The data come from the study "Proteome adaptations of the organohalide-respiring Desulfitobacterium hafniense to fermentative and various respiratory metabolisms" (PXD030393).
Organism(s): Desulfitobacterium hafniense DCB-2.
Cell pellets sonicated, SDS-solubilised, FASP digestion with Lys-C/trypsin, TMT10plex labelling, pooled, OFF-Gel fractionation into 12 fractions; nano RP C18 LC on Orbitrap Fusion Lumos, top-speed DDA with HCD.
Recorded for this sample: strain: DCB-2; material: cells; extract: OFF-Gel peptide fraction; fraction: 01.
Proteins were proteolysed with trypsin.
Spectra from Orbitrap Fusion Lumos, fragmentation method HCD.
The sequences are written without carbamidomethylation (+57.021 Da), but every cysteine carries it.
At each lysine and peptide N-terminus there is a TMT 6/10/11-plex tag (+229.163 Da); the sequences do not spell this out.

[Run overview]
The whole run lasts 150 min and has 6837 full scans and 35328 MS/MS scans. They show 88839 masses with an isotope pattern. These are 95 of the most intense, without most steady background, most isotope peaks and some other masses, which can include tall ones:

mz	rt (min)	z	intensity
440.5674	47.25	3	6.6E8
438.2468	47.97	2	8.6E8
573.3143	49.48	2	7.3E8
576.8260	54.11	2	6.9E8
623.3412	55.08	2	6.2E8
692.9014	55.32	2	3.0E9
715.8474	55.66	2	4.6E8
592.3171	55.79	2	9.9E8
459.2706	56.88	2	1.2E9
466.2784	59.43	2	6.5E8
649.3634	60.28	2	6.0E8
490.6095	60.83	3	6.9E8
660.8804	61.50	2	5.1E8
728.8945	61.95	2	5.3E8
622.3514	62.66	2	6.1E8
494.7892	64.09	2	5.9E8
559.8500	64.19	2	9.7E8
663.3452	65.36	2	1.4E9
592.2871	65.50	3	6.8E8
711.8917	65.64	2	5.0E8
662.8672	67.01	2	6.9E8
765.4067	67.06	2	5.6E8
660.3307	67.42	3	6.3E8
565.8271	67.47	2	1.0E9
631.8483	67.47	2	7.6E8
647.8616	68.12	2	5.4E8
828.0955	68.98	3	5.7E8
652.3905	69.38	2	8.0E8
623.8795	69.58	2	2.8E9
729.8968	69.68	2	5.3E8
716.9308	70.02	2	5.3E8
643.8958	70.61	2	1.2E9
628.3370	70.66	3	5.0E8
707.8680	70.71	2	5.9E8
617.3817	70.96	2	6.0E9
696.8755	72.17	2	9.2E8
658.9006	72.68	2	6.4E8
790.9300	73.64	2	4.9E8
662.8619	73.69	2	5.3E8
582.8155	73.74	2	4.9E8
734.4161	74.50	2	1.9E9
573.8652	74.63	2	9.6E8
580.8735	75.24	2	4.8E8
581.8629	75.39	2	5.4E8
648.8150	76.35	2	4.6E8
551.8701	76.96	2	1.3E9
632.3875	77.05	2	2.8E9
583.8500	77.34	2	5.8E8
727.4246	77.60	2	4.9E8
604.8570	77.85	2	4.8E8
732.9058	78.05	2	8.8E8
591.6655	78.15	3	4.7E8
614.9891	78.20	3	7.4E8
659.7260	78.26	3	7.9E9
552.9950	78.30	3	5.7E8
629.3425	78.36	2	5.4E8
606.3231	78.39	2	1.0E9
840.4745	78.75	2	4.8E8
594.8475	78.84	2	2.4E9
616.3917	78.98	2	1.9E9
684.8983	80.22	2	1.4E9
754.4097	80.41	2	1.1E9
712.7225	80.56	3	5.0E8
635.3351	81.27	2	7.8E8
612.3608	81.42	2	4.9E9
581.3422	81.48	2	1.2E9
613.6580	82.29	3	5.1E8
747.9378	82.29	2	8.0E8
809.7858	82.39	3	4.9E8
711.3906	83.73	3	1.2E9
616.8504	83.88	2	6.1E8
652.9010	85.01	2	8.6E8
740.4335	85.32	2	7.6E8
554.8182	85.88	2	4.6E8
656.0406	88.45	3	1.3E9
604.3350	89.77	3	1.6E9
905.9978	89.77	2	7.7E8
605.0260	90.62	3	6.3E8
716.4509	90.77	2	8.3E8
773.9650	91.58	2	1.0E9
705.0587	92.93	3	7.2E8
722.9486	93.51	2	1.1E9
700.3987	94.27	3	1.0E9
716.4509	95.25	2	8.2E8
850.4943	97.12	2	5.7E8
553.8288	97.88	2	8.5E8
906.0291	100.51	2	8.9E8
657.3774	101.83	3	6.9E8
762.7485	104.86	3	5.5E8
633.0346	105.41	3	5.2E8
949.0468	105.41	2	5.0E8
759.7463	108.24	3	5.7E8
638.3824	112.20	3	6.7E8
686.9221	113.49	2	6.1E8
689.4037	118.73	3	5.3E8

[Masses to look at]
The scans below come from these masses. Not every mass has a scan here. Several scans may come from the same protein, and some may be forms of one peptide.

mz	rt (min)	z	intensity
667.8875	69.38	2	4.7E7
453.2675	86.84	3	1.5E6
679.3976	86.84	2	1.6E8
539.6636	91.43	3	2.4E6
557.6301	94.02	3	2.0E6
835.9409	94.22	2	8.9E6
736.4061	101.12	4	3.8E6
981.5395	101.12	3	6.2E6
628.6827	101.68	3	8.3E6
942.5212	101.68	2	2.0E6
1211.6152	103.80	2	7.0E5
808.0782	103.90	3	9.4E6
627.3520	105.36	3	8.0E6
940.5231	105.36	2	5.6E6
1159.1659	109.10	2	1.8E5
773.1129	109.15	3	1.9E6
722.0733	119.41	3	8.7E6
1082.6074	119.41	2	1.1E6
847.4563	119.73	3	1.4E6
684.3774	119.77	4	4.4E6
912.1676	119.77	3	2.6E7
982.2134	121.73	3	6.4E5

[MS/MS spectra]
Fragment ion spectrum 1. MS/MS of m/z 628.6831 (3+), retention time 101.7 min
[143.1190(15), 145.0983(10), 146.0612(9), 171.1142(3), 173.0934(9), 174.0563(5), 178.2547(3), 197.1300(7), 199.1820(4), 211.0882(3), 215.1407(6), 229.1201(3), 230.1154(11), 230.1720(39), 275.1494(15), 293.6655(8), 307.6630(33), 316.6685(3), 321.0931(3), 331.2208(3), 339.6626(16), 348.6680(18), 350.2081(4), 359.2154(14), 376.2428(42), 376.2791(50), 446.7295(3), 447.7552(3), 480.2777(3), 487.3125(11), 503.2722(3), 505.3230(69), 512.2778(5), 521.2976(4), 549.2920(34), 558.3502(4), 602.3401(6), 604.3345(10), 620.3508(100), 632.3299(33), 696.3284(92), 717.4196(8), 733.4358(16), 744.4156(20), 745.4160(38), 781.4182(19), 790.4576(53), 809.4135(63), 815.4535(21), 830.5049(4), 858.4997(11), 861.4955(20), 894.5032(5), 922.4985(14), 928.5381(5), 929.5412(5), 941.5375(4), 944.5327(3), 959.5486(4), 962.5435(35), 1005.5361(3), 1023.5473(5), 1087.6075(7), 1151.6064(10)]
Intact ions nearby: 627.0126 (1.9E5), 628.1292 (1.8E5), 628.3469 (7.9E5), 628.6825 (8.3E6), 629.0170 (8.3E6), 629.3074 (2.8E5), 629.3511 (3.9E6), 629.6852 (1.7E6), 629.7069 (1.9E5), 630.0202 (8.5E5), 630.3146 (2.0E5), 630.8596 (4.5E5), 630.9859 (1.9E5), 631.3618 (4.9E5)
Candidates:
1) EW(+3.99)M(+15.99)LITAGIDEK - strong
Source protein: Flavin reductase like domain-containing protein (Dhaf_2545, B8FV63)
Peak assignments: 143.12: int(GI-CO); 145.10: int(TA-CO); 171.11: int(GI); 173.09: int(TA); 197.13: int(IT-H2O); 215.14: int(IT); 229.12: int(ID); 230.12: int(TAG); 230.17: intact tag; 331.22: a1; 359.22: b1; 376.28: y1; 487.31: y2-H2O; 505.32: y2; 521.30: a2; 549.29: b2; 602.34: y3-H2O; 620.35: y3; 632.33: b3-CH4SO; 696.33: b3; 733.44: y4; 745.42: b4-CH4SO; 781.42: a4; 790.46: y5; 809.41: b4; 858.50: b5-CH4SO; 861.50: y6; 894.50: a5; 922.50: b5; 944.53: y7-H2O; 959.55: b6-CH4SO; 962.54: y7; 1005.54: b6-H2O; 1023.55: b6; 1087.61: b8-CH4SO; 1151.61: b8

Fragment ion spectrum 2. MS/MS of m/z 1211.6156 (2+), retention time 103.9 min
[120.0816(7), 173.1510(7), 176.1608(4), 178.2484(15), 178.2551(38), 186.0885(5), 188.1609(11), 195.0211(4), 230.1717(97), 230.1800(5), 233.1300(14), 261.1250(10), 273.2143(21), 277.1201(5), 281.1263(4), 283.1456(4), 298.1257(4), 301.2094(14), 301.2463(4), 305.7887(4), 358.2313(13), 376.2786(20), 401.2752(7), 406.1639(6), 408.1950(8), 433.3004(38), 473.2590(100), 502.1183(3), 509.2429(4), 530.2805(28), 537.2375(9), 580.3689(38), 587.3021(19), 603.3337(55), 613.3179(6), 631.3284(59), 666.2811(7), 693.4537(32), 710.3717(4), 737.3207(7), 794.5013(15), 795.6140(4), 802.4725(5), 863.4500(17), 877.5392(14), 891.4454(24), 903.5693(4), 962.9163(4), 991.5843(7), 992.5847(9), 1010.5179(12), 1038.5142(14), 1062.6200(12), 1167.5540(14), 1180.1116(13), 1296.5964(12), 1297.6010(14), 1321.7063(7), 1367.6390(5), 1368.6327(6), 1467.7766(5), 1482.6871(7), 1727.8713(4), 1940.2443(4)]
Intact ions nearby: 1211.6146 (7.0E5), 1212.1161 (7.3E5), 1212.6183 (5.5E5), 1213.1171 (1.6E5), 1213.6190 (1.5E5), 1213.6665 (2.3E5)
Candidates:
1) AGDGTPYFEEANM(+15.99)TLFGK - very strong
Source protein: Flavin reductase like domain-containing protein (Dhaf_2545, B8FV63)
Peak assignments: 120.08: Imm-F; 186.09: int(AN); 230.17: intact tag; 233.13: int(PY-CO); 261.13: int(PY); 273.21: a1; 277.12: int(FE); 301.21: b1; 358.23: b2; 376.28: y1; 406.16: int(FEE); 408.20: int(PYF); 433.30: y2; 473.26: b3; 509.24: int(TPYF); 530.28: b4; 537.24: int(PYFE); 580.37: y3; 603.33: a5; 613.32: b5-H2O; 631.33: b5; 666.28: int(PYFEE); 693.45: y4; 710.37: b6-H2O; 737.32: int(PYFEEA); 794.50: y5; 863.45: a7; 877.54: y6-CH4SO; 891.45: b7; 991.58: y7-CH4SO; 992.58: y7-CH4SO iso1; 1010.52: a8; 1038.51: b8; 1062.62: y8-CH4SO; 1167.55: b9; 1296.60: b10; 1297.60: b10 iso1; 1367.64: b11; 1368.63: b11 iso1; 1467.78: y11-CH4SO

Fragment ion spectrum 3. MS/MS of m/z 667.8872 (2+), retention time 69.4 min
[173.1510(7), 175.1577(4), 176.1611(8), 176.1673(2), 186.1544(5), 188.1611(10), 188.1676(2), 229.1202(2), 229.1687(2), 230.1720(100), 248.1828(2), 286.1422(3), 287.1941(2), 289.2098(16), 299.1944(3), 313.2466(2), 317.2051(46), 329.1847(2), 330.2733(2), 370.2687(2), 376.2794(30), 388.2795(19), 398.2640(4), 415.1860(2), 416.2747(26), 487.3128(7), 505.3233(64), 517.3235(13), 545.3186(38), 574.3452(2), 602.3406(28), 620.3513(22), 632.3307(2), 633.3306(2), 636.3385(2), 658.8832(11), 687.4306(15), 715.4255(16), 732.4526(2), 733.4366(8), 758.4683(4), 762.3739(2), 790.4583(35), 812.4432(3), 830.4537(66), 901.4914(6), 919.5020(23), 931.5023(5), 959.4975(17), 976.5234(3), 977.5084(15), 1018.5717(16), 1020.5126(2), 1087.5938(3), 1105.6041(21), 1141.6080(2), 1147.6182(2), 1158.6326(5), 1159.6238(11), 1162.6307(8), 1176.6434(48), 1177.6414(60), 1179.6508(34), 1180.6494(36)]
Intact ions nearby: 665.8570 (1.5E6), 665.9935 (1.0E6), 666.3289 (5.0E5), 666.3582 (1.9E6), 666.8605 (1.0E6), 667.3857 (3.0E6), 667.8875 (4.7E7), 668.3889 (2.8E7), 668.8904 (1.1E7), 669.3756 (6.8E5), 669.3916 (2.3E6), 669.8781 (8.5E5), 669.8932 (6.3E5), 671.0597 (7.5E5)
Candidates:
1) SVEGLDEK - very strong
Source protein: Flavin reductase like domain-containing protein (Dhaf_2545, B8FV63)
Peak assignments: 229.12: int(VE); 230.17: intact tag; 286.14: int(VEG); 289.21: a1; 317.21: b1; 376.28: y1; 388.28: a2; 398.26: b2-H2O; 415.19: int(EGLD); 416.27: b2; 487.31: y2-H2O; 505.32: y2; 517.32: a3; 545.32: b3; 574.35: a4; 602.34: b4; 620.35: y3; 658.88: precursor-H2O++; 687.43: a5; 715.43: b5; 733.44: y4; 790.46: y5; 812.44: b6-H2O; 830.45: b6; 901.49: y6-H2O; 919.50: y6; 931.50: a7; 959.50: b7; 1018.57: y7

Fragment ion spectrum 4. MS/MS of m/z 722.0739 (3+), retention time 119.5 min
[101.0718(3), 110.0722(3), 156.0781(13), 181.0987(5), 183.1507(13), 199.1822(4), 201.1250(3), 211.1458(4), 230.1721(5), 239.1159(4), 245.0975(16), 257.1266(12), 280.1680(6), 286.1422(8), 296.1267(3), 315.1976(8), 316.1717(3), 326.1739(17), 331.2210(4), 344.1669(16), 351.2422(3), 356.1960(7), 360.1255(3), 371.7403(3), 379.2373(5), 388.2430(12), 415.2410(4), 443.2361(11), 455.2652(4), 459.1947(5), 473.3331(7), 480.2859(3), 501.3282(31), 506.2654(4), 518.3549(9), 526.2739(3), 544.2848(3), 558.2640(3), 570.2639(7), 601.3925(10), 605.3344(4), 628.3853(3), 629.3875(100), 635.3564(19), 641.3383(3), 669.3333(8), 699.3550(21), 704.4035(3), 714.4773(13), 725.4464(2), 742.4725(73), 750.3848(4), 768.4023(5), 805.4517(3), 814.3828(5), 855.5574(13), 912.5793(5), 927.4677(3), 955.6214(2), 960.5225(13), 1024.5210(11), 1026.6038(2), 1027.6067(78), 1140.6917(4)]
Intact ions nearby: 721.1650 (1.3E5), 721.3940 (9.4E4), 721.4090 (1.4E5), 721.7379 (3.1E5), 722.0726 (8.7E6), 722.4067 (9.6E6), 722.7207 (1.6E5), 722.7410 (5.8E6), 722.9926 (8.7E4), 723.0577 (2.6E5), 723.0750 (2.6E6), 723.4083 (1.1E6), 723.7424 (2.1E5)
Candidates:
1) TGLQLIGDIPLDPM(+15.99)VVTH - moderate
2) TGLQLIGDIPLDP(+15.99)MVVTH - very weak
Source protein: Cobyrinic acid ac-diamide synthase (Dhaf_2794, B8FX99)
Peak assignments (first sequence): 101.07: Imm-Q; 110.07: Imm-H; 156.08: y1; 183.15: int(IP-CO); 201.13: int(VT); 211.15: int(IP); 230.17: intact tag; 239.12: y2-H2O; 245.10: int(PM(+15.99)); 257.13: y2; 286.14: int(IGD); 326.17: int(DIP); 331.22: b1; 344.17: int(PM(+15.99)V); 356.20: y3; 360.13: int(DPM(+15.99)); 388.24: b2; 443.24: int(PM(+15.99)VV); 455.27: y4; 459.19: int(DPM(+15.99)V); 473.33: a3; 501.33: b3; 544.28: int(PM(+15.99)VVT); 570.26: int(PLDPM(+15.99)); 601.39: a4; 629.39: b4; 635.36: y6-CH4SO; 669.33: int(PLDPM(+15.99)V); 699.36: y6; 714.48: a5; 725.45: b5-NH3; 742.47: b5; 750.38: y7-CH4SO; 814.38: y7; 855.56: b6; 912.58: b7; 927.47: y8; 960.52: y9-CH4SO; 1024.52: y9; 1027.61: b8; 1140.69: b9

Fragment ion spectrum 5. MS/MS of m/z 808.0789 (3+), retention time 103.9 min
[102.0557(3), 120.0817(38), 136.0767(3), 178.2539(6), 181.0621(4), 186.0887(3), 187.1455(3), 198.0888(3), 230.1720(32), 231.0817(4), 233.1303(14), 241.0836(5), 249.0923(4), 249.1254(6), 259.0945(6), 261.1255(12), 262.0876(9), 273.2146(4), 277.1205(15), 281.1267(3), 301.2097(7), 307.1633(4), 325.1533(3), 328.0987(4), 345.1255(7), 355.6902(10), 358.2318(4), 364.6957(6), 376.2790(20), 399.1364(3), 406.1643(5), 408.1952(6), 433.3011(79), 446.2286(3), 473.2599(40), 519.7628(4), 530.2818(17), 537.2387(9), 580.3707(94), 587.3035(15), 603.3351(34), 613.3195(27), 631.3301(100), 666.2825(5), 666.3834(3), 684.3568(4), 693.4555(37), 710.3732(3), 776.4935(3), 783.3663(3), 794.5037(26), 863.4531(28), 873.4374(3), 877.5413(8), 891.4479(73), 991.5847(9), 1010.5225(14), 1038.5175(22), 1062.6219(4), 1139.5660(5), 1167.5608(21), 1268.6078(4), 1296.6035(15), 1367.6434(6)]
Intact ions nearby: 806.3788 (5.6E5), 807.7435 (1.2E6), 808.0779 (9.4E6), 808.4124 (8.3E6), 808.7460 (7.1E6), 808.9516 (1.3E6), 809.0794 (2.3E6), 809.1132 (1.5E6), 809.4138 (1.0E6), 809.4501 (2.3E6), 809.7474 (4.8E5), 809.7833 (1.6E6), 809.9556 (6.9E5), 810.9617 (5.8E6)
Same neutral mass as scan 2, at another charge and at about the same time. Recurring here: scan 2's b9, b10, b11, y1, y2, y3, y4 and y5.
Candidates:
1) AGDGTPYFEEANM(+15.99)TLFGK - very strong
Source protein: Flavin reductase like domain-containing protein (Dhaf_2545, B8FV63)
Peak assignments: 102.06: Imm-E; 120.08: Imm-F; 136.08: Imm-Y; 186.09: int(AN); 230.17: intact tag; 231.08: int(M(+15.99)T-H2O); 233.13: int(PY-CO); 241.08: int(EE-H2O); 249.09: int(M(+15.99)T); 249.13: int(FE-CO); 259.09: int(EE); 261.13: int(PY); 262.09: int(NM(+15.99)); 273.21: a1; 277.12: int(FE); 301.21: b1; 358.23: b2; 376.28: y1; 406.16: int(FEE); 408.20: int(PYF); 433.30: y2; 473.26: b3; 530.28: b4; 537.24: int(PYFE); 580.37: y3; 603.34: a5; 613.32: b5-H2O; 631.33: b5; 666.28: int(PYFEE); 693.46: y4; 710.37: b6-H2O; 776.49: y5-H2O; 794.50: y5; 863.45: a7; 873.44: b7-H2O; 877.54: y6-CH4SO; 891.45: b7; 991.58: y7-CH4SO; 1010.52: a8; 1038.52: b8; 1062.62: y8-CH4SO; 1139.57: a9; 1167.56: b9; 1268.61: a10; 1296.60: b10; 1367.64: b11

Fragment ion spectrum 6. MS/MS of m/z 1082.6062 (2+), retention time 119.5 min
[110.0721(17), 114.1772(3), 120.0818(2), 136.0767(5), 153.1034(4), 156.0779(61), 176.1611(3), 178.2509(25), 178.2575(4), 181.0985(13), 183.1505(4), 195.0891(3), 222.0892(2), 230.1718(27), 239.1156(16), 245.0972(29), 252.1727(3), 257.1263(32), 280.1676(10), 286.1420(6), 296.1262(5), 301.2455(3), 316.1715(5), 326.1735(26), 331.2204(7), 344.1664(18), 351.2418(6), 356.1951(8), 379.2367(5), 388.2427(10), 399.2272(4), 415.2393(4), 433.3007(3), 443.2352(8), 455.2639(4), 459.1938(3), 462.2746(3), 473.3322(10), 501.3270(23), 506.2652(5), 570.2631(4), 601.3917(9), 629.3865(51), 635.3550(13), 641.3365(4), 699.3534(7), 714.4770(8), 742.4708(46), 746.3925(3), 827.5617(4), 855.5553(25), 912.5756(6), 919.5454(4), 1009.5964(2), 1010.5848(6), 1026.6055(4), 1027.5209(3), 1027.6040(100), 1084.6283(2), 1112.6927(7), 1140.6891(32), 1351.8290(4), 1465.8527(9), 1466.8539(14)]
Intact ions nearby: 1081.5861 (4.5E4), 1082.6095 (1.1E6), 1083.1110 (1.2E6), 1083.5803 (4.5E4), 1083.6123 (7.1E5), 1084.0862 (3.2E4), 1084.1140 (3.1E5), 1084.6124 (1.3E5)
Candidates:
1) TGLQLIGDIPLDPM(+15.99)VVTH - strong
2) TGLQLIGDIPLDP(+15.99)MVVTH - very weak
Source protein: Cobyrinic acid ac-diamide synthase (Dhaf_2794, B8FX99)
Peak assignments (first sequence): 110.07: Imm-H; 156.08: y1; 230.17: intact tag; 239.12: y2-H2O; 245.10: int(PM(+15.99)); 257.13: y2; 286.14: int(IGD); 326.17: int(DIP); 331.22: b1; 344.17: int(PM(+15.99)V); 356.20: y3; 388.24: b2; 399.23: int(LIGD); 443.24: int(PM(+15.99)VV); 455.26: y4; 459.19: int(DPM(+15.99)V); 473.33: a3; 501.33: b3; 570.26: int(PLDPM(+15.99)); 601.39: a4; 629.39: b4; 635.36: y6-CH4SO; 699.35: y6; 714.48: a5; 742.47: b5; 827.56: a6; 855.56: b6; 912.58: b7; 1009.60: b8-H2O; 1010.58: b8-NH3; 1027.60: b8; 1112.69: a9; 1140.69: b9; 1465.85: b12; 1466.85: b12 iso1

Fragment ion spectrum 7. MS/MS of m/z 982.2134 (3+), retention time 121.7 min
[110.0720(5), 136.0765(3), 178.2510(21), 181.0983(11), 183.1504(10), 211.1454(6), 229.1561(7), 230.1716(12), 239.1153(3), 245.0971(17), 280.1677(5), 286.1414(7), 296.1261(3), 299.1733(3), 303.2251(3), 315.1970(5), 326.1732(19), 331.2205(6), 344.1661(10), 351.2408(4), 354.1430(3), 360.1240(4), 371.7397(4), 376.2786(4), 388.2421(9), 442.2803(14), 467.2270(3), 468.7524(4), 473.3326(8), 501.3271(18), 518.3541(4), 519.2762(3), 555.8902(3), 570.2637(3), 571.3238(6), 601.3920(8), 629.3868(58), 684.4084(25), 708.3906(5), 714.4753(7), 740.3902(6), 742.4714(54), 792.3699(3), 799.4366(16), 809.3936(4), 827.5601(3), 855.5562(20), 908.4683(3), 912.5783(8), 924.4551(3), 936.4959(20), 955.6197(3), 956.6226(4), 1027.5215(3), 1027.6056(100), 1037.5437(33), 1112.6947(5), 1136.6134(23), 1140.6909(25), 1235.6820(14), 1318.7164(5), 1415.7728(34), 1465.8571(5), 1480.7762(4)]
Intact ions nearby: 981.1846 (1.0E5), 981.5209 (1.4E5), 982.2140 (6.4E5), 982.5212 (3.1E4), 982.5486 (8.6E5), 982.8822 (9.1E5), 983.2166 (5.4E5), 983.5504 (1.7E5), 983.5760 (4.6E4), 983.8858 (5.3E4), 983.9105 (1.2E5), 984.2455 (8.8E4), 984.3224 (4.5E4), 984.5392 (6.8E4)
Relative to scan 6, this peptide measures about 780.42 Da heavier. The peaks in common include scan 6's b3, b4, b5, b6, b7, b8, b9 and b12. Shifted by that mass: that scan's y1 to 936.50 (y8 here), y2 to 1037.54 (y9 here), y3 to 1136.61 (y10 here), y4 to 1235.68 (y11 here).
Candidates:
1) TGLQLIGDIPLDPM(+15.99)VVTHDLEGRPL - moderate
2) TGLQLIGDIPLDP(+15.99)MVVTHDLEGRPL - very weak
Source protein: Cobyrinic acid ac-diamide synthase (Dhaf_2794, B8FX99)
Peak assignments (first sequence): 110.07: Imm-H; 211.15: y2-H2O; 229.16: y2; 230.17: intact tag; 239.12: int(TH); 245.10: int(PM(+15.99)); 286.14: int(IGD); 299.17: int(GLQ); 303.23: a1; 326.17: int(DIP); 331.22: b1; 344.17: int(PM(+15.99)V); 354.14: int(THD); 360.12: int(DPM(+15.99)); 388.24: b2; 442.28: y4; 467.23: int(THDL); 468.75: y8++; 473.33: a3; 501.33: b3; 519.28: y9++; 570.26: int(PLDPM(+15.99)); 571.32: y5; 601.39: a4; 629.39: b4; 684.41: y6; 708.39: y13-CH4SO++; 714.48: a5; 740.39: y13++; 742.47: b5; 799.44: y7; 827.56: a6; 855.56: b6; 912.58: b7; 936.50: y8; 1027.61: b8; 1037.54: y9; 1112.69: a9; 1136.61: y10; 1140.69: b9; 1235.68: y11; 1318.72: y12-CH4SO; 1415.77: y13-CH4SO; 1465.86: b12

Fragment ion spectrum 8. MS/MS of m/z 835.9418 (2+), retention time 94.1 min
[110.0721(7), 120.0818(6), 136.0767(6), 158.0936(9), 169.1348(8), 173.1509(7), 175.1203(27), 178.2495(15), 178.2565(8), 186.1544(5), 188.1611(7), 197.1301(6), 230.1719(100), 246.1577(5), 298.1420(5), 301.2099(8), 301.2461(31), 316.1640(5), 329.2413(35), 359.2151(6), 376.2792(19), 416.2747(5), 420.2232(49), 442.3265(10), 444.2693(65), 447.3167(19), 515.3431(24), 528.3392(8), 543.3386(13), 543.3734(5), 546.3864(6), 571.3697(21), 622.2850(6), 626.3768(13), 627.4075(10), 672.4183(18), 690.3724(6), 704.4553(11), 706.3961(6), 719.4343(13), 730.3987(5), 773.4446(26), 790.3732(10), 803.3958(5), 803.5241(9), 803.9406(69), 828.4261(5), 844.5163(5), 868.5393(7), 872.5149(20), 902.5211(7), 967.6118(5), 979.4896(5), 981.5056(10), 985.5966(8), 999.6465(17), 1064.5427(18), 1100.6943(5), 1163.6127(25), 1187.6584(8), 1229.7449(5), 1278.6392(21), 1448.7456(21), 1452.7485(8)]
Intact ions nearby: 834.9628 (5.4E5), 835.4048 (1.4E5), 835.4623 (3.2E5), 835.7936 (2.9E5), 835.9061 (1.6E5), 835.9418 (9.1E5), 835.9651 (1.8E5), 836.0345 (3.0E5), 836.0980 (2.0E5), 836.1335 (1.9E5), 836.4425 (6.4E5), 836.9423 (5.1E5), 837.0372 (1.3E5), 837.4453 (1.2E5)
Candidates:
1) VDVM(+15.99)FVISDSSAR - very strong
Source protein: Cobyrinic acid ac-diamide synthase (Dhaf_2794, B8FX99)
Peak assignments: 120.08: Imm-F; 158.09: y1-NH3; 175.12: y1; 230.17: intact tag; 246.16: y2; 301.25: a1; 316.16: y3-NH3; 329.24: b1; 416.27: a2; 420.22: y4; 444.27: b2; 515.34: a3; 543.34: b3; 622.29: y6; 626.38: b4-CH4SO; 690.37: b4; 773.44: b5-CH4SO; 803.94: precursor-CH4SO++; 872.51: b6-CH4SO; 981.51: y9; 985.60: b7-CH4SO; 1064.54: y10-CH4SO; 1163.61: y11-CH4SO; 1187.66: b9-CH4SO; 1278.64: y12-CH4SO

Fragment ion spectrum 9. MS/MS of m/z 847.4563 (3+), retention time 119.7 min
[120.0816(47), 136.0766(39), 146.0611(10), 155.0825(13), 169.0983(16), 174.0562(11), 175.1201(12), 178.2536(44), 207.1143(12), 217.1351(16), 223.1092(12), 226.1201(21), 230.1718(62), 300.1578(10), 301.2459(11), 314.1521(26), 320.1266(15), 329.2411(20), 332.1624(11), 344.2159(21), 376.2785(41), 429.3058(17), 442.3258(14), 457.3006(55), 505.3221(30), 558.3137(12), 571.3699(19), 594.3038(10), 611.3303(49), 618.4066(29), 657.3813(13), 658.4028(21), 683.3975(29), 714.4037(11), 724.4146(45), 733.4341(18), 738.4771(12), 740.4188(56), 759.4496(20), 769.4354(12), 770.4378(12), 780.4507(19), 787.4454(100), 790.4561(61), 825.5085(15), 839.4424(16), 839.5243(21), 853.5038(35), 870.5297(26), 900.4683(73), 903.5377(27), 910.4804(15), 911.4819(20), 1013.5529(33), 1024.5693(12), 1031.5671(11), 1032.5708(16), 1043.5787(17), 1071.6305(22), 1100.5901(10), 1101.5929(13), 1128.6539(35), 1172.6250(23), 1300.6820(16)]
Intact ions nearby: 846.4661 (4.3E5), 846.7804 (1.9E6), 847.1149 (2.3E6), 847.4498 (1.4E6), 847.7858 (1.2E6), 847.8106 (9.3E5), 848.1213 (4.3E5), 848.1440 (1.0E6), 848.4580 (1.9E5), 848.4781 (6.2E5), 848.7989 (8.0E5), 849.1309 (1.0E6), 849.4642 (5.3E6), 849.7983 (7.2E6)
Candidates:
1) EFVDGSTTLSLSFFPGSYK - weak
Source protein: Flavin reductase like domain-containing protein (Dhaf_2545, B8FV63), if the peptide is right
Peak assignments: 120.08: Imm-F; 136.08: Imm-Y; 230.17: intact tag; 376.28: y1; 683.40: y4; 780.45: y5; 910.48: y6-NH3

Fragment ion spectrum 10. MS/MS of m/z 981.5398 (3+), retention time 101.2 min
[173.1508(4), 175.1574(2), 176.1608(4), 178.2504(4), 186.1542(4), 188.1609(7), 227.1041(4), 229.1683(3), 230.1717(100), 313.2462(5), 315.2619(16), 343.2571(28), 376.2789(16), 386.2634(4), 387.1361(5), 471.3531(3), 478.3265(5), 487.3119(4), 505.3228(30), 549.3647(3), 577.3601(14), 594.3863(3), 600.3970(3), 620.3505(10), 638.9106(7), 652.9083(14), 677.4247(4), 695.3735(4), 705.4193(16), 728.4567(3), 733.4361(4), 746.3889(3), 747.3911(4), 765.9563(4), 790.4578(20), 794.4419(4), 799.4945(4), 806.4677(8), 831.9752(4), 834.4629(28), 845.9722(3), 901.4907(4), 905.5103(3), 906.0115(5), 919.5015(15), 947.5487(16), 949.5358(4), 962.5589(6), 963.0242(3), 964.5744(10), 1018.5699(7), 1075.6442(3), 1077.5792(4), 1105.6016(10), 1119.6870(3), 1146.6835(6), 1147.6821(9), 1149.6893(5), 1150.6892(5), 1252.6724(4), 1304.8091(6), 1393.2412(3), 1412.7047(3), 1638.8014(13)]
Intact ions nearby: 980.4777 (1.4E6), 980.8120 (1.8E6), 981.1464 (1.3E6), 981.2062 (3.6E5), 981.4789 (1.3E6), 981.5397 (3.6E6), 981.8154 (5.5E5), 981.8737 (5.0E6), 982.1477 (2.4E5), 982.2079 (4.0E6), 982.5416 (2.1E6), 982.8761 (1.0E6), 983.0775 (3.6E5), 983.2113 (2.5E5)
Relative to scan 3, the neutral mass is about 1607.84 Da heavier. Shared peaks include that scan's y1, y2, y3, y4, y5, y6 and y7.
Candidates:
1) LYAQELKPECFSVEGLDEK - very strong
Source protein: Flavin reductase like domain-containing protein (Dhaf_2545, B8FV63)
Peak assignments: 227.10: int(PE); 230.17: intact tag; 315.26: a1; 343.26: b1; 376.28: y1; 387.14: int(PEC); 471.35: int(LK); 478.33: a2; 487.31: y2-H2O; 505.32: y2; 549.36: a3; 577.36: b3; 600.40: int(ELK); 620.35: y3; 652.91: b7++; 677.42: a4; 705.42: b4; 728.46: int(QELK); 733.44: y4; 765.96: b9++; 790.46: y5; 806.47: a5; 834.46: b5; 845.97: b10++; 901.49: y6-H2O; 919.50: y6; 947.55: b6; 963.02: b12++; 1018.57: y7; 1105.60: y8; 1252.67: y9; 1304.81: b7; 1412.70: y10; 1638.80: y12

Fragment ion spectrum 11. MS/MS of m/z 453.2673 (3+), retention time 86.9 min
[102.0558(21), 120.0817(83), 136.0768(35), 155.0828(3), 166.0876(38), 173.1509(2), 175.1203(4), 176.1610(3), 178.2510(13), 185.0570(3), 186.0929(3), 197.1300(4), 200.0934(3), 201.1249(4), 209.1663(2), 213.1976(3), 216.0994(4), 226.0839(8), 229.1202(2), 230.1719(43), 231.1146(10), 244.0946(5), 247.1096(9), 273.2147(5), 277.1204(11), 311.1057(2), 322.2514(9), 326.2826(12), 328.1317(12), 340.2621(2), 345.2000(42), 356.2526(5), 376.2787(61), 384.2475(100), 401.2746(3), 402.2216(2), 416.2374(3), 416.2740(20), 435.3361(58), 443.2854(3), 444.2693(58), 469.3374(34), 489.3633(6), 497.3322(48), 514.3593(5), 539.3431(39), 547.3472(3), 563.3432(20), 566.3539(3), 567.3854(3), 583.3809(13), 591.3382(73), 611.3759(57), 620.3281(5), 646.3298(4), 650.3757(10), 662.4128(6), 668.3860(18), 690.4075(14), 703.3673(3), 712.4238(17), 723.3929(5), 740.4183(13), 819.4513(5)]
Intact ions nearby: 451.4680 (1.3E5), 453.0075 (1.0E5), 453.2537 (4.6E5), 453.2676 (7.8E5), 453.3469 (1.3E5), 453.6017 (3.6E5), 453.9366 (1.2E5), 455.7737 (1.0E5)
Candidates:
1) DVFVEYK - very strong
Source protein: Cobyrinic acid ac-diamide synthase (Dhaf_2794, B8FX99)
Peak assignments: 102.06: Imm-E; 120.08: Imm-F; 136.08: Imm-Y; 201.12: int(VE-CO); 229.12: int(VE); 230.17: intact tag; 345.20: b1; 376.28: y1; 416.27: a2; 444.27: b2; 539.34: y2; 563.34: a3; 591.34: b3; 650.38: y3-H2O; 662.41: a4; 668.39: y3; 690.41: b4; 819.45: b5

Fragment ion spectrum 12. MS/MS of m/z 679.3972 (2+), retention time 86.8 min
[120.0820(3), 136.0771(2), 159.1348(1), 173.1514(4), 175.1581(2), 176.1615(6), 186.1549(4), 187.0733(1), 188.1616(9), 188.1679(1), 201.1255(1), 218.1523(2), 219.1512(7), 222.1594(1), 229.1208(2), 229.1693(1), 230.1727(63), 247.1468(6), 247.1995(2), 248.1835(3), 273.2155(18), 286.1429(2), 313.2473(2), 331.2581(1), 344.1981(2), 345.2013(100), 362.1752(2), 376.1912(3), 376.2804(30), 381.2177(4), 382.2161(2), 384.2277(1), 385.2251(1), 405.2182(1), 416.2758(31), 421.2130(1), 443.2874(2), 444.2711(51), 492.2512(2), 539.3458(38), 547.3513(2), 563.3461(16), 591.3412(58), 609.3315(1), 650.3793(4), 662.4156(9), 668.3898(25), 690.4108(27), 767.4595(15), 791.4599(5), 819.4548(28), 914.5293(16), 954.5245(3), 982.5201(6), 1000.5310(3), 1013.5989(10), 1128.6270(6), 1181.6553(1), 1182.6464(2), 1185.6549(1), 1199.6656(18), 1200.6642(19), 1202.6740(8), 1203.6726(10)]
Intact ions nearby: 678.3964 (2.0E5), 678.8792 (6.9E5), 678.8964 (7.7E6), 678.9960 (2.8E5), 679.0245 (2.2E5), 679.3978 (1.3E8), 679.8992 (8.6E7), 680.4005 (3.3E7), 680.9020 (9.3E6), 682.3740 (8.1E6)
Same neutral mass as scan 11, at another charge and at about the same time. Recurring here: that scan's b1, b2, b3, b4, b5, y1, y2 and y3.
Candidates:
1) DVFVEYK - very strong
Source protein: Cobyrinic acid ac-diamide synthase (Dhaf_2794, B8FX99)
Peak assignments: 120.08: Imm-F; 136.08: Imm-Y; 201.13: int(VE-CO); 219.15: int(VF-CO); 229.12: int(VE); 230.17: intact tag; 247.15: int(VF); 345.20: b1; 376.19: int(FVE); 376.28: y1; 416.28: a2; 444.27: b2; 539.35: y2; 563.35: a3; 591.34: b3; 650.38: y3-H2O; 662.42: a4; 668.39: y3; 690.41: b4; 767.46: y4; 791.46: a5; 819.45: b5; 914.53: y5; 954.52: a6; 982.52: b6; 1013.60: y6

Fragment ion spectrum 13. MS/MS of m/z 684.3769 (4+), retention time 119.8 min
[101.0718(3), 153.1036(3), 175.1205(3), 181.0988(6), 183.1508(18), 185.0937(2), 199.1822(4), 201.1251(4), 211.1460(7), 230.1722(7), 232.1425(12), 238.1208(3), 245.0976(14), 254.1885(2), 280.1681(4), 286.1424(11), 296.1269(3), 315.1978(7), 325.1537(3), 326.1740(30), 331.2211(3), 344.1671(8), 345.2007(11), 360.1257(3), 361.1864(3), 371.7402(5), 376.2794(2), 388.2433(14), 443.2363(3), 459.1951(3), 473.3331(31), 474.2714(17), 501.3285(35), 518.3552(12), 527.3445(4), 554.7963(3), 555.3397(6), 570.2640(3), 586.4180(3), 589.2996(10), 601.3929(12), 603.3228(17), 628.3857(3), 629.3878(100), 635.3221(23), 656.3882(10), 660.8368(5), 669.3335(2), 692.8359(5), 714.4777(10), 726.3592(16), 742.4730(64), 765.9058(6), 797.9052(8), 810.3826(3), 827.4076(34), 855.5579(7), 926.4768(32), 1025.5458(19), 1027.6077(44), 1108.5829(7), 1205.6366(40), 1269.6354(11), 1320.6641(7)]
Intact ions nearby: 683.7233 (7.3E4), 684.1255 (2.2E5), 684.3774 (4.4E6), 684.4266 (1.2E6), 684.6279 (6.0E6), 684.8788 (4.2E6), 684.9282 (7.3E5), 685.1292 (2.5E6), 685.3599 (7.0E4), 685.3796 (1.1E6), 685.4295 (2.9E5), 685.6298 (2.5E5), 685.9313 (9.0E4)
Relative to scan 6, the neutral mass is about 570.28 Da heavier. Recurring here: scan 6's b1, b2, b3, b4, b5, b6 and b8. Moved by the same mass: that scan's y1 to 726.36 (y6 here), y2 to 827.41 (y7 here), y3 to 926.48 (y8 here), y4 to 1025.55 (y9 here), y6 to 1269.64 (y11 here).
Candidates:
1) TGLQLIGDIPLDPM(+15.99)VVTHDLEGR - moderate
2) TGLQLIGDIPLDP(+15.99)MVVTHDLEGR - very weak
Source protein: Cobyrinic acid ac-diamide synthase (Dhaf_2794, B8FX99)
Peak assignments (first sequence): 101.07: Imm-Q; 175.12: y1; 181.10: y3++; 183.15: int(IP-CO); 201.13: int(VT); 211.15: int(IP); 230.17: intact tag; 232.14: y2; 245.10: int(PM(+15.99)); 286.14: int(IGD); 326.17: int(DIP); 331.22: b1; 344.17: int(PM(+15.99)V); 360.13: int(DPM(+15.99)); 361.19: y3; 388.24: b2; 443.24: int(PM(+15.99)VV); 459.20: int(DPM(+15.99)V); 473.33: a3; 474.27: y4; 501.33: b3; 570.26: int(PLDPM(+15.99)); 589.30: y5; 601.39: a4; 603.32: y11-CH4SO++; 629.39: b4; 635.32: y11++; 660.84: y12-CH4SO++; 669.33: int(PLDPM(+15.99)V); 692.84: y12++; 714.48: a5; 726.36: y6; 742.47: b5; 765.91: y14-CH4SO++; 797.91: y14++; 810.38: y7-NH3; 827.41: y7; 855.56: b6; 926.48: y8; 1025.55: y9; 1027.61: b8; 1108.58: y20-H2O++; 1205.64: y11-CH4SO; 1269.64: y11; 1320.66: y12-CH4SO

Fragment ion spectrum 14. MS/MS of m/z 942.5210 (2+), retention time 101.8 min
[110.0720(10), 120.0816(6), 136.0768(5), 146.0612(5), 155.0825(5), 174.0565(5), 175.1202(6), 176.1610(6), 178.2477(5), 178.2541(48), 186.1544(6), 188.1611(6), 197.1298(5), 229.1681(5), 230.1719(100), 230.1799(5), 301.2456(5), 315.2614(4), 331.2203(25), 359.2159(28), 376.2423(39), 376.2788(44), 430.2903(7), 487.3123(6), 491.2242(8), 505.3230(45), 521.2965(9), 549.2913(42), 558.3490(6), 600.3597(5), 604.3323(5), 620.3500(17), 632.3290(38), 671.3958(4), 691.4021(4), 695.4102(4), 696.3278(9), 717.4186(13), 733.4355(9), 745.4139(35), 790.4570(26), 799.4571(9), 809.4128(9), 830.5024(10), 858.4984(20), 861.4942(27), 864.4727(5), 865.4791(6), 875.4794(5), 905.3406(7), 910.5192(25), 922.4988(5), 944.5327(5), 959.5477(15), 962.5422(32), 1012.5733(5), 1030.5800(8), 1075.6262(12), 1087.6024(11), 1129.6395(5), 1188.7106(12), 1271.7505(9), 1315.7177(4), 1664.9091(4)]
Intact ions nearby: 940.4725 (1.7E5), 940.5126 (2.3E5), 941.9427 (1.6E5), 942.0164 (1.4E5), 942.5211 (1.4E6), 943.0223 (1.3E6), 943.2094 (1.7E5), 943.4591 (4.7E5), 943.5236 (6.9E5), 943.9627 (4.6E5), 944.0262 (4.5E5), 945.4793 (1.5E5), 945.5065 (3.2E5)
The same neutral mass as scan 1, at another charge and at about the same time. Recurring here: scan 1's b5, y1, y2, y3, y4, y5, y6 and y7.
Candidates:
1) EW(+3.99)M(+15.99)LITAGIDEK - strong
Source protein: Flavin reductase like domain-containing protein (Dhaf_2545, B8FV63)
Peak assignments: 230.17: intact tag; 331.22: a1; 359.22: b1; 376.28: y1; 487.31: y2-H2O; 505.32: y2; 521.30: a2; 549.29: b2; 620.35: y3; 632.33: b3-CH4SO; 696.33: b3; 733.44: y4; 745.41: b4-CH4SO; 790.46: y5; 809.41: b4; 858.50: b5-CH4SO; 861.49: y6; 910.52: precursor-CH4SO++; 922.50: b5; 944.53: y7-H2O; 959.55: b6-CH4SO; 962.54: y7; 1030.58: b7-CH4SO; 1075.63: y8; 1087.60: b8-CH4SO; 1188.71: y9; 1271.75: y10-CH4SO; 1315.72: b10-CH4SO

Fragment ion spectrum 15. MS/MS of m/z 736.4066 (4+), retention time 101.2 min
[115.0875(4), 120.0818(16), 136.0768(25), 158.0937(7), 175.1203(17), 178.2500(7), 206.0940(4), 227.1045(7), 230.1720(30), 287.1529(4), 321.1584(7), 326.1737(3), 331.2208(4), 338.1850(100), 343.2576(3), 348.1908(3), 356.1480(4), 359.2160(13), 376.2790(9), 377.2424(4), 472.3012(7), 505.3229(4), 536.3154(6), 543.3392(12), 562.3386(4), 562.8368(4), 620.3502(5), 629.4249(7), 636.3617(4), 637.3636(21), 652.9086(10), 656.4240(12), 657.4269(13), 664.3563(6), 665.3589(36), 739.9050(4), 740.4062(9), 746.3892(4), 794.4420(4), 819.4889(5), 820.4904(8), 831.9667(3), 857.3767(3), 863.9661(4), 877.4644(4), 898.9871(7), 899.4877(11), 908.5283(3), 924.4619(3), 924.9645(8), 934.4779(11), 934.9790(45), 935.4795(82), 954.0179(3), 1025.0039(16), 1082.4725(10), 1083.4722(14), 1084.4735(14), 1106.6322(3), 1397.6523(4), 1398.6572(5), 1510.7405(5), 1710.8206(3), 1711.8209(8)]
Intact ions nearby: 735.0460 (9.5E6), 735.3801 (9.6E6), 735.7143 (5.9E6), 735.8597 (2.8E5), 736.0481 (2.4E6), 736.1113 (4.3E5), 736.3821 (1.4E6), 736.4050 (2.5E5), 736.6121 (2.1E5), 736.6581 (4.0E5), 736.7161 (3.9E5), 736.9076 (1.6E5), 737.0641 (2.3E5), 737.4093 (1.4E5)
The same neutral mass as scan 10, in a different charge state and at about the same time. The peaks in common include scan 10's b1, b7++, y1, y2 and y3.
Candidates:
1) LYAQELKPECFSVEGLDEK - strong
Source protein: Flavin reductase like domain-containing protein (Dhaf_2545, B8FV63)
Peak assignments: 120.08: Imm-F; 136.08: Imm-Y; 230.17: intact tag; 343.26: b1; 376.28: y1; 505.32: y2; 620.35: y3; 652.91: b7++; 954.02: b12-H2O++

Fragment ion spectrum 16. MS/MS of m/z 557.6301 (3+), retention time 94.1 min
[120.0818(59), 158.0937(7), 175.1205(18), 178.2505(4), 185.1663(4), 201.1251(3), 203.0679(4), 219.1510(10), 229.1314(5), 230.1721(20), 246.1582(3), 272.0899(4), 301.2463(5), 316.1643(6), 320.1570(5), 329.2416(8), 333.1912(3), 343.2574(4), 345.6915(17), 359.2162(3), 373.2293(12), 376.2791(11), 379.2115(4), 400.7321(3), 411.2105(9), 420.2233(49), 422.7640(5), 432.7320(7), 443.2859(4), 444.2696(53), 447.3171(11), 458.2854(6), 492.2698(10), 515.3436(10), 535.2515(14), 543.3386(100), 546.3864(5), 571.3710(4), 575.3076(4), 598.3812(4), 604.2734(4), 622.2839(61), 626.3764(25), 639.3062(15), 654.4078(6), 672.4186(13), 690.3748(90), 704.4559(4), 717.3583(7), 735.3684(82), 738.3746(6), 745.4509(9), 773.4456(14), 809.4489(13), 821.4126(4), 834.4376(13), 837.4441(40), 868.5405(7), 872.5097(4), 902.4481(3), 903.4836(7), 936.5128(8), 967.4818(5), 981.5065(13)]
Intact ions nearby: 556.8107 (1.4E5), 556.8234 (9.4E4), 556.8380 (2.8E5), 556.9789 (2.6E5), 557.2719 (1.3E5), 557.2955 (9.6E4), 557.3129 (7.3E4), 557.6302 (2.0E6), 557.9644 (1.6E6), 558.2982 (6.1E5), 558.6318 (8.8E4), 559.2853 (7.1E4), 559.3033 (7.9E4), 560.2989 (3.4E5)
The same neutral mass as scan 8, at another charge and at about the same time. Shared peaks include that scan's b2, b3, b4, y1, y2, y4, y6 and y9.
Candidates:
1) VDVM(+15.99)FVISDSSAR - very strong
Source protein: Cobyrinic acid ac-diamide synthase (Dhaf_2794, B8FX99)
Peak assignments: 120.08: Imm-F; 158.09: y1-NH3; 175.12: y1; 201.13: int(IS); 203.07: int(SD); 229.13: y2-NH3; 230.17: intact tag; 246.16: y2; 301.25: a1; 316.16: y3-NH3; 329.24: b1; 333.19: y3; 420.22: y4; 444.27: b2; 515.34: a3; 535.25: y5; 543.34: b3; 604.27: y6-H2O; 622.28: y6; 626.38: b4-CH4SO; 690.37: b4; 717.36: y7-H2O; 735.37: y7; 773.45: b5-CH4SO; 809.45: a5; 834.44: y8; 837.44: b5; 872.51: b6-CH4SO; 936.51: b6; 981.51: y9

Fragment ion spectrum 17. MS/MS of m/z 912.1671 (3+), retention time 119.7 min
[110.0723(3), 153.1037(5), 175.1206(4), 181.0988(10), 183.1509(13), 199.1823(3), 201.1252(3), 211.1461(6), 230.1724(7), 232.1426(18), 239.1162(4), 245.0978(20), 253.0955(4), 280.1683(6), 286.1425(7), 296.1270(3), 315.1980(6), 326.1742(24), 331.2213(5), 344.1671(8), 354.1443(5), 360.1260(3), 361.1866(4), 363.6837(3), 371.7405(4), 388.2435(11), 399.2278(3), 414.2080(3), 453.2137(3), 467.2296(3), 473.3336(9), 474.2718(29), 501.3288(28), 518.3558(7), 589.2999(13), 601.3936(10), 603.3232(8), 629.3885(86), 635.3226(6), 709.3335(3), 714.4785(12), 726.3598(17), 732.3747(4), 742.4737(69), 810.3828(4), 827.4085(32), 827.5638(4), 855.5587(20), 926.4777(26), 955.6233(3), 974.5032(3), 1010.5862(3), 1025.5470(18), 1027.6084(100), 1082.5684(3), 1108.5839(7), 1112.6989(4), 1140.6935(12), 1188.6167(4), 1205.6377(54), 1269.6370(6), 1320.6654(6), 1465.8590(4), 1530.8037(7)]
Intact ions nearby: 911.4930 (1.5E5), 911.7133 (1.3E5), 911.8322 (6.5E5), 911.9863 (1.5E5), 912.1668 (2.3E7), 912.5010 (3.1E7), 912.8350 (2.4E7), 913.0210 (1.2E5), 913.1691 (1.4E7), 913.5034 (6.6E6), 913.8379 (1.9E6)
Compared with scan 6, the neutral mass is about 570.28 Da heavier. The peaks in common include scan 6's b2, b3, b4, b5, b6, b8, b9 and b12. Moved by the same mass: that scan's y1 to 726.36 (y6 here), y2 to 827.41 (y7 here), y3 to 926.48 (y8 here), y4 to 1025.55 (y9 here), y6 to 1269.64 (y11 here).
Candidates:
1) TGLQLIGDIPLDPM(+15.99)VVTHDLEGR - moderate
2) TGLQLIGDIPLDP(+15.99)MVVTHDLEGR - very weak
Source protein: Cobyrinic acid ac-diamide synthase (Dhaf_2794, B8FX99)
Peak assignments (first sequence): 110.07: Imm-H; 175.12: y1; 181.10: y3++; 183.15: int(IP-CO); 201.13: int(VT); 211.15: int(IP); 230.17: intact tag; 232.14: y2; 239.12: int(TH); 245.10: int(PM(+15.99)); 253.10: int(HD); 286.14: int(IGD); 326.17: int(DIP); 331.22: b1; 344.17: int(PM(+15.99)V); 354.14: int(THD); 360.13: int(DPM(+15.99)); 361.19: y3; 363.68: y6++; 388.24: b2; 399.23: int(LIGD); 414.21: y7++; 453.21: int(VTHD); 467.23: int(THDL); 473.33: a3; 474.27: y4; 501.33: b3; 589.30: y5; 601.39: a4; 603.32: y11-CH4SO++; 629.39: b4; 635.32: y11++; 709.33: y6-NH3; 714.48: a5; 726.36: y6; 742.47: b5; 810.38: y7-NH3; 827.41: y7; 827.56: a6; 855.56: b6; 926.48: y8; 1010.59: b8-NH3; 1025.55: y9; 1027.61: b8; 1108.58: y20-H2O++; 1112.70: a9; 1140.69: b9; 1205.64: y11-CH4SO; 1269.64: y11; 1320.67: y12-CH4SO; 1465.86: b12; 1530.80: y14-CH4SO

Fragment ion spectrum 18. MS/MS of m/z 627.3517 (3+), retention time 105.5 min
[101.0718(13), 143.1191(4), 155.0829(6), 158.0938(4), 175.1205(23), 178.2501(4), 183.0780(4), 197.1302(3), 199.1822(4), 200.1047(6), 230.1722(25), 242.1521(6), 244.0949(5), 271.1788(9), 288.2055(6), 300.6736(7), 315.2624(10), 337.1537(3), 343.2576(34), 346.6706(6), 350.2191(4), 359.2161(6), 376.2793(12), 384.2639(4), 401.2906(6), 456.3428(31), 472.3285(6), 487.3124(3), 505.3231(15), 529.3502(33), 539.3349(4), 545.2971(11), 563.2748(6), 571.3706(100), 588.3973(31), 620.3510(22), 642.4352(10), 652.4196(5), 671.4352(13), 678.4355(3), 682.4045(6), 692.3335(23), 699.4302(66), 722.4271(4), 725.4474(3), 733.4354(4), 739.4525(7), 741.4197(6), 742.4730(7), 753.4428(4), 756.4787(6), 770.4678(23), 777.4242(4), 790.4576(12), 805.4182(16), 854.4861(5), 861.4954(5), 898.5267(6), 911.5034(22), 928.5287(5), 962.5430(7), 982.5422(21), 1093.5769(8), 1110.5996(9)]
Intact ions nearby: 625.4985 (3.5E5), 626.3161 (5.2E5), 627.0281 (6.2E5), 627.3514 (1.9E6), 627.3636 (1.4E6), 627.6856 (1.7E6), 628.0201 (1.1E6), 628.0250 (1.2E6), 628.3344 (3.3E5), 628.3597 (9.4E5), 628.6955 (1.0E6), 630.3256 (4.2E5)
Relative to scan 14, the neutral mass is about 3.99 Da lighter. The peaks in common include that scan's b1, y1, y2, y3, y4, y5, y6 and y7. Moved by the same mass: scan 14's b2 to 545.30, b3 to 692.33, b4 to 805.42.
Candidates:
1) EWM(+15.99)LITAGIDEK - very strong
Source protein: Flavin reductase like domain-containing protein (Dhaf_2545, B8FV63)
Peak assignments: 230.17: intact tag; 359.22: b1; 376.28: y1; 487.31: y2-H2O; 505.32: y2; 545.30: b2; 620.35: y3; 692.33: b3; 733.44: y4; 741.42: b4-CH4SO; 777.42: a4; 790.46: y5; 805.42: b4; 861.50: y6; 962.54: y7

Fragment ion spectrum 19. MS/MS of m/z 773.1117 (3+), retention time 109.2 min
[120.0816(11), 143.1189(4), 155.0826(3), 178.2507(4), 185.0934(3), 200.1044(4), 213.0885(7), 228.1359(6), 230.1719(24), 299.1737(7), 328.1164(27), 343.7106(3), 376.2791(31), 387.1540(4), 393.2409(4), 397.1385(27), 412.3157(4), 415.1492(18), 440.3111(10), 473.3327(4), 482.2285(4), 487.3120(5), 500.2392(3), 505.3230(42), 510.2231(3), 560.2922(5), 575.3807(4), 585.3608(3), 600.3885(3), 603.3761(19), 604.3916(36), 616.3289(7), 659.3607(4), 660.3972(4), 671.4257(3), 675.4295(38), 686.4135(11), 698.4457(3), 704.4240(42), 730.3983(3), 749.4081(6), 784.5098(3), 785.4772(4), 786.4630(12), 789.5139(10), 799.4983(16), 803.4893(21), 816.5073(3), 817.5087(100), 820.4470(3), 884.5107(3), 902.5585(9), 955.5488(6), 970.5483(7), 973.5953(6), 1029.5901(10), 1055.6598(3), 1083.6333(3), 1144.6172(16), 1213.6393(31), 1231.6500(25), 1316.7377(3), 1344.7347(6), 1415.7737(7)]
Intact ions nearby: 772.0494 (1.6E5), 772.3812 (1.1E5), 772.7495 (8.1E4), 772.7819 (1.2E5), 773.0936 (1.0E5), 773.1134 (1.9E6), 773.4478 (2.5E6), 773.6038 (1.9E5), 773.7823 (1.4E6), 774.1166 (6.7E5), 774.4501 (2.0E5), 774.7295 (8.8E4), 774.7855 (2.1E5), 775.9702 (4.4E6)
Candidates:
1) PLYTLPDDSLAVQAVEK - very strong
Source protein: Cobyrinic acid ac-diamide synthase (Dhaf_2794, B8FX99)
Peak assignments: 185.09: int(PD-CO); 200.10: int(QA); 213.09: int(PD); 228.14: int(VQ); 230.17: intact tag; 299.17: int(AVQ); 328.12: int(PDD); 376.28: y1; 393.24: y5-H2O++; 412.32: a2; 415.15: int(PDDS); 440.31: b2; 487.31: y2-H2O; 505.32: y2; 575.38: a3; 585.36: b3-H2O; 603.38: b3; 604.39: y3; 675.43: y4; 686.41: b4-H2O; 704.42: b4; 785.48: y5-H2O; 786.46: y5-NH3; 789.51: a5; 799.50: b5-H2O; 803.49: y5; 817.51: b5; 902.56: y6; 973.60: y7; 1029.59: b7; 1144.62: b8; 1213.64: b9-H2O; 1231.65: b9; 1316.74: a10; 1344.73: b10; 1415.77: b11

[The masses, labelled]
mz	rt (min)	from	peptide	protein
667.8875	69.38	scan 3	SVEGLDEK	Flavin reductase like domain-containing protein (B8FV63)
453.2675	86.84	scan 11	DVFVEYK	Cobyrinic acid ac-diamide synthase (B8FX99)
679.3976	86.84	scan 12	DVFVEYK	Cobyrinic acid ac-diamide synthase (B8FX99)
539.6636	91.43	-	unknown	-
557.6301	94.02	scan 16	VDVM(+15.99)FVISDSSAR	Cobyrinic acid ac-diamide synthase (B8FX99)
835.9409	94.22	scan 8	VDVM(+15.99)FVISDSSAR	Cobyrinic acid ac-diamide synthase (B8FX99)
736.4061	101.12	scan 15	LYAQELKPECFSVEGLDEK	Flavin reductase like domain-containing protein (B8FV63)
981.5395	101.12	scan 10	LYAQELKPECFSVEGLDEK	Flavin reductase like domain-containing protein (B8FV63)
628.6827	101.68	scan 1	EW(+3.99)M(+15.99)LITAGIDEK	Flavin reductase like domain-containing protein (B8FV63)
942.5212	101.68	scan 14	EW(+3.99)M(+15.99)LITAGIDEK	Flavin reductase like domain-containing protein (B8FV63)
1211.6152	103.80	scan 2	AGDGTPYFEEANM(+15.99)TLFGK	Flavin reductase like domain-containing protein (B8FV63)
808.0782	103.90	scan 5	AGDGTPYFEEANM(+15.99)TLFGK	Flavin reductase like domain-containing protein (B8FV63)
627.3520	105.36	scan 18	EWM(+15.99)LITAGIDEK	Flavin reductase like domain-containing protein (B8FV63)
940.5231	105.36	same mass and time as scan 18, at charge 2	EWM(+15.99)LITAGIDEK	Flavin reductase like domain-containing protein (B8FV63)
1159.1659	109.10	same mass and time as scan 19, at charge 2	PLYTLPDDSLAVQAVEK	Cobyrinic acid ac-diamide synthase (B8FX99)
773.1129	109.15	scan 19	PLYTLPDDSLAVQAVEK	Cobyrinic acid ac-diamide synthase (B8FX99)
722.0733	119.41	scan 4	TGLQLIGDIPLDPM(+15.99)VVTH (site uncertain)	Cobyrinic acid ac-diamide synthase (B8FX99)
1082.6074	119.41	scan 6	TGLQLIGDIPLDPM(+15.99)VVTH (site uncertain)	Cobyrinic acid ac-diamide synthase (B8FX99)
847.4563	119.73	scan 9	EFVDGSTTLSLSFFPGSYK (uncertain)	Flavin reductase like domain-containing protein (B8FV63), if the peptide is right
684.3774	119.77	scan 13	TGLQLIGDIPLDPM(+15.99)VVTHDLEGR (site uncertain)	Cobyrinic acid ac-diamide synthase (B8FX99)
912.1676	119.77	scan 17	TGLQLIGDIPLDPM(+15.99)VVTHDLEGR (site uncertain)	Cobyrinic acid ac-diamide synthase (B8FX99)
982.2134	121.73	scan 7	TGLQLIGDIPLDPM(+15.99)VVTHDLEGRPL (site uncertain)	Cobyrinic acid ac-diamide synthase (B8FX99)

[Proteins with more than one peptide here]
- Scans 1, 2, 3, 5, 10, 14, 15 and 18: 4 peptides of Flavin reductase like domain-containing protein (Dhaf_2545, B8FV63). These scans cover residues 23-34, 111-128 and 130-148 of its 170 residues. Scan 9 may belong here too.
- Scans 4, 6, 7, 8, 11, 12, 13, 16, 17 and 19: 6 peptides of Cobyrinic acid ac-diamide synthase (Dhaf_2794, B8FX99). These scans cover residues 78-84, 149-161 and 205-244 of its 251 residues.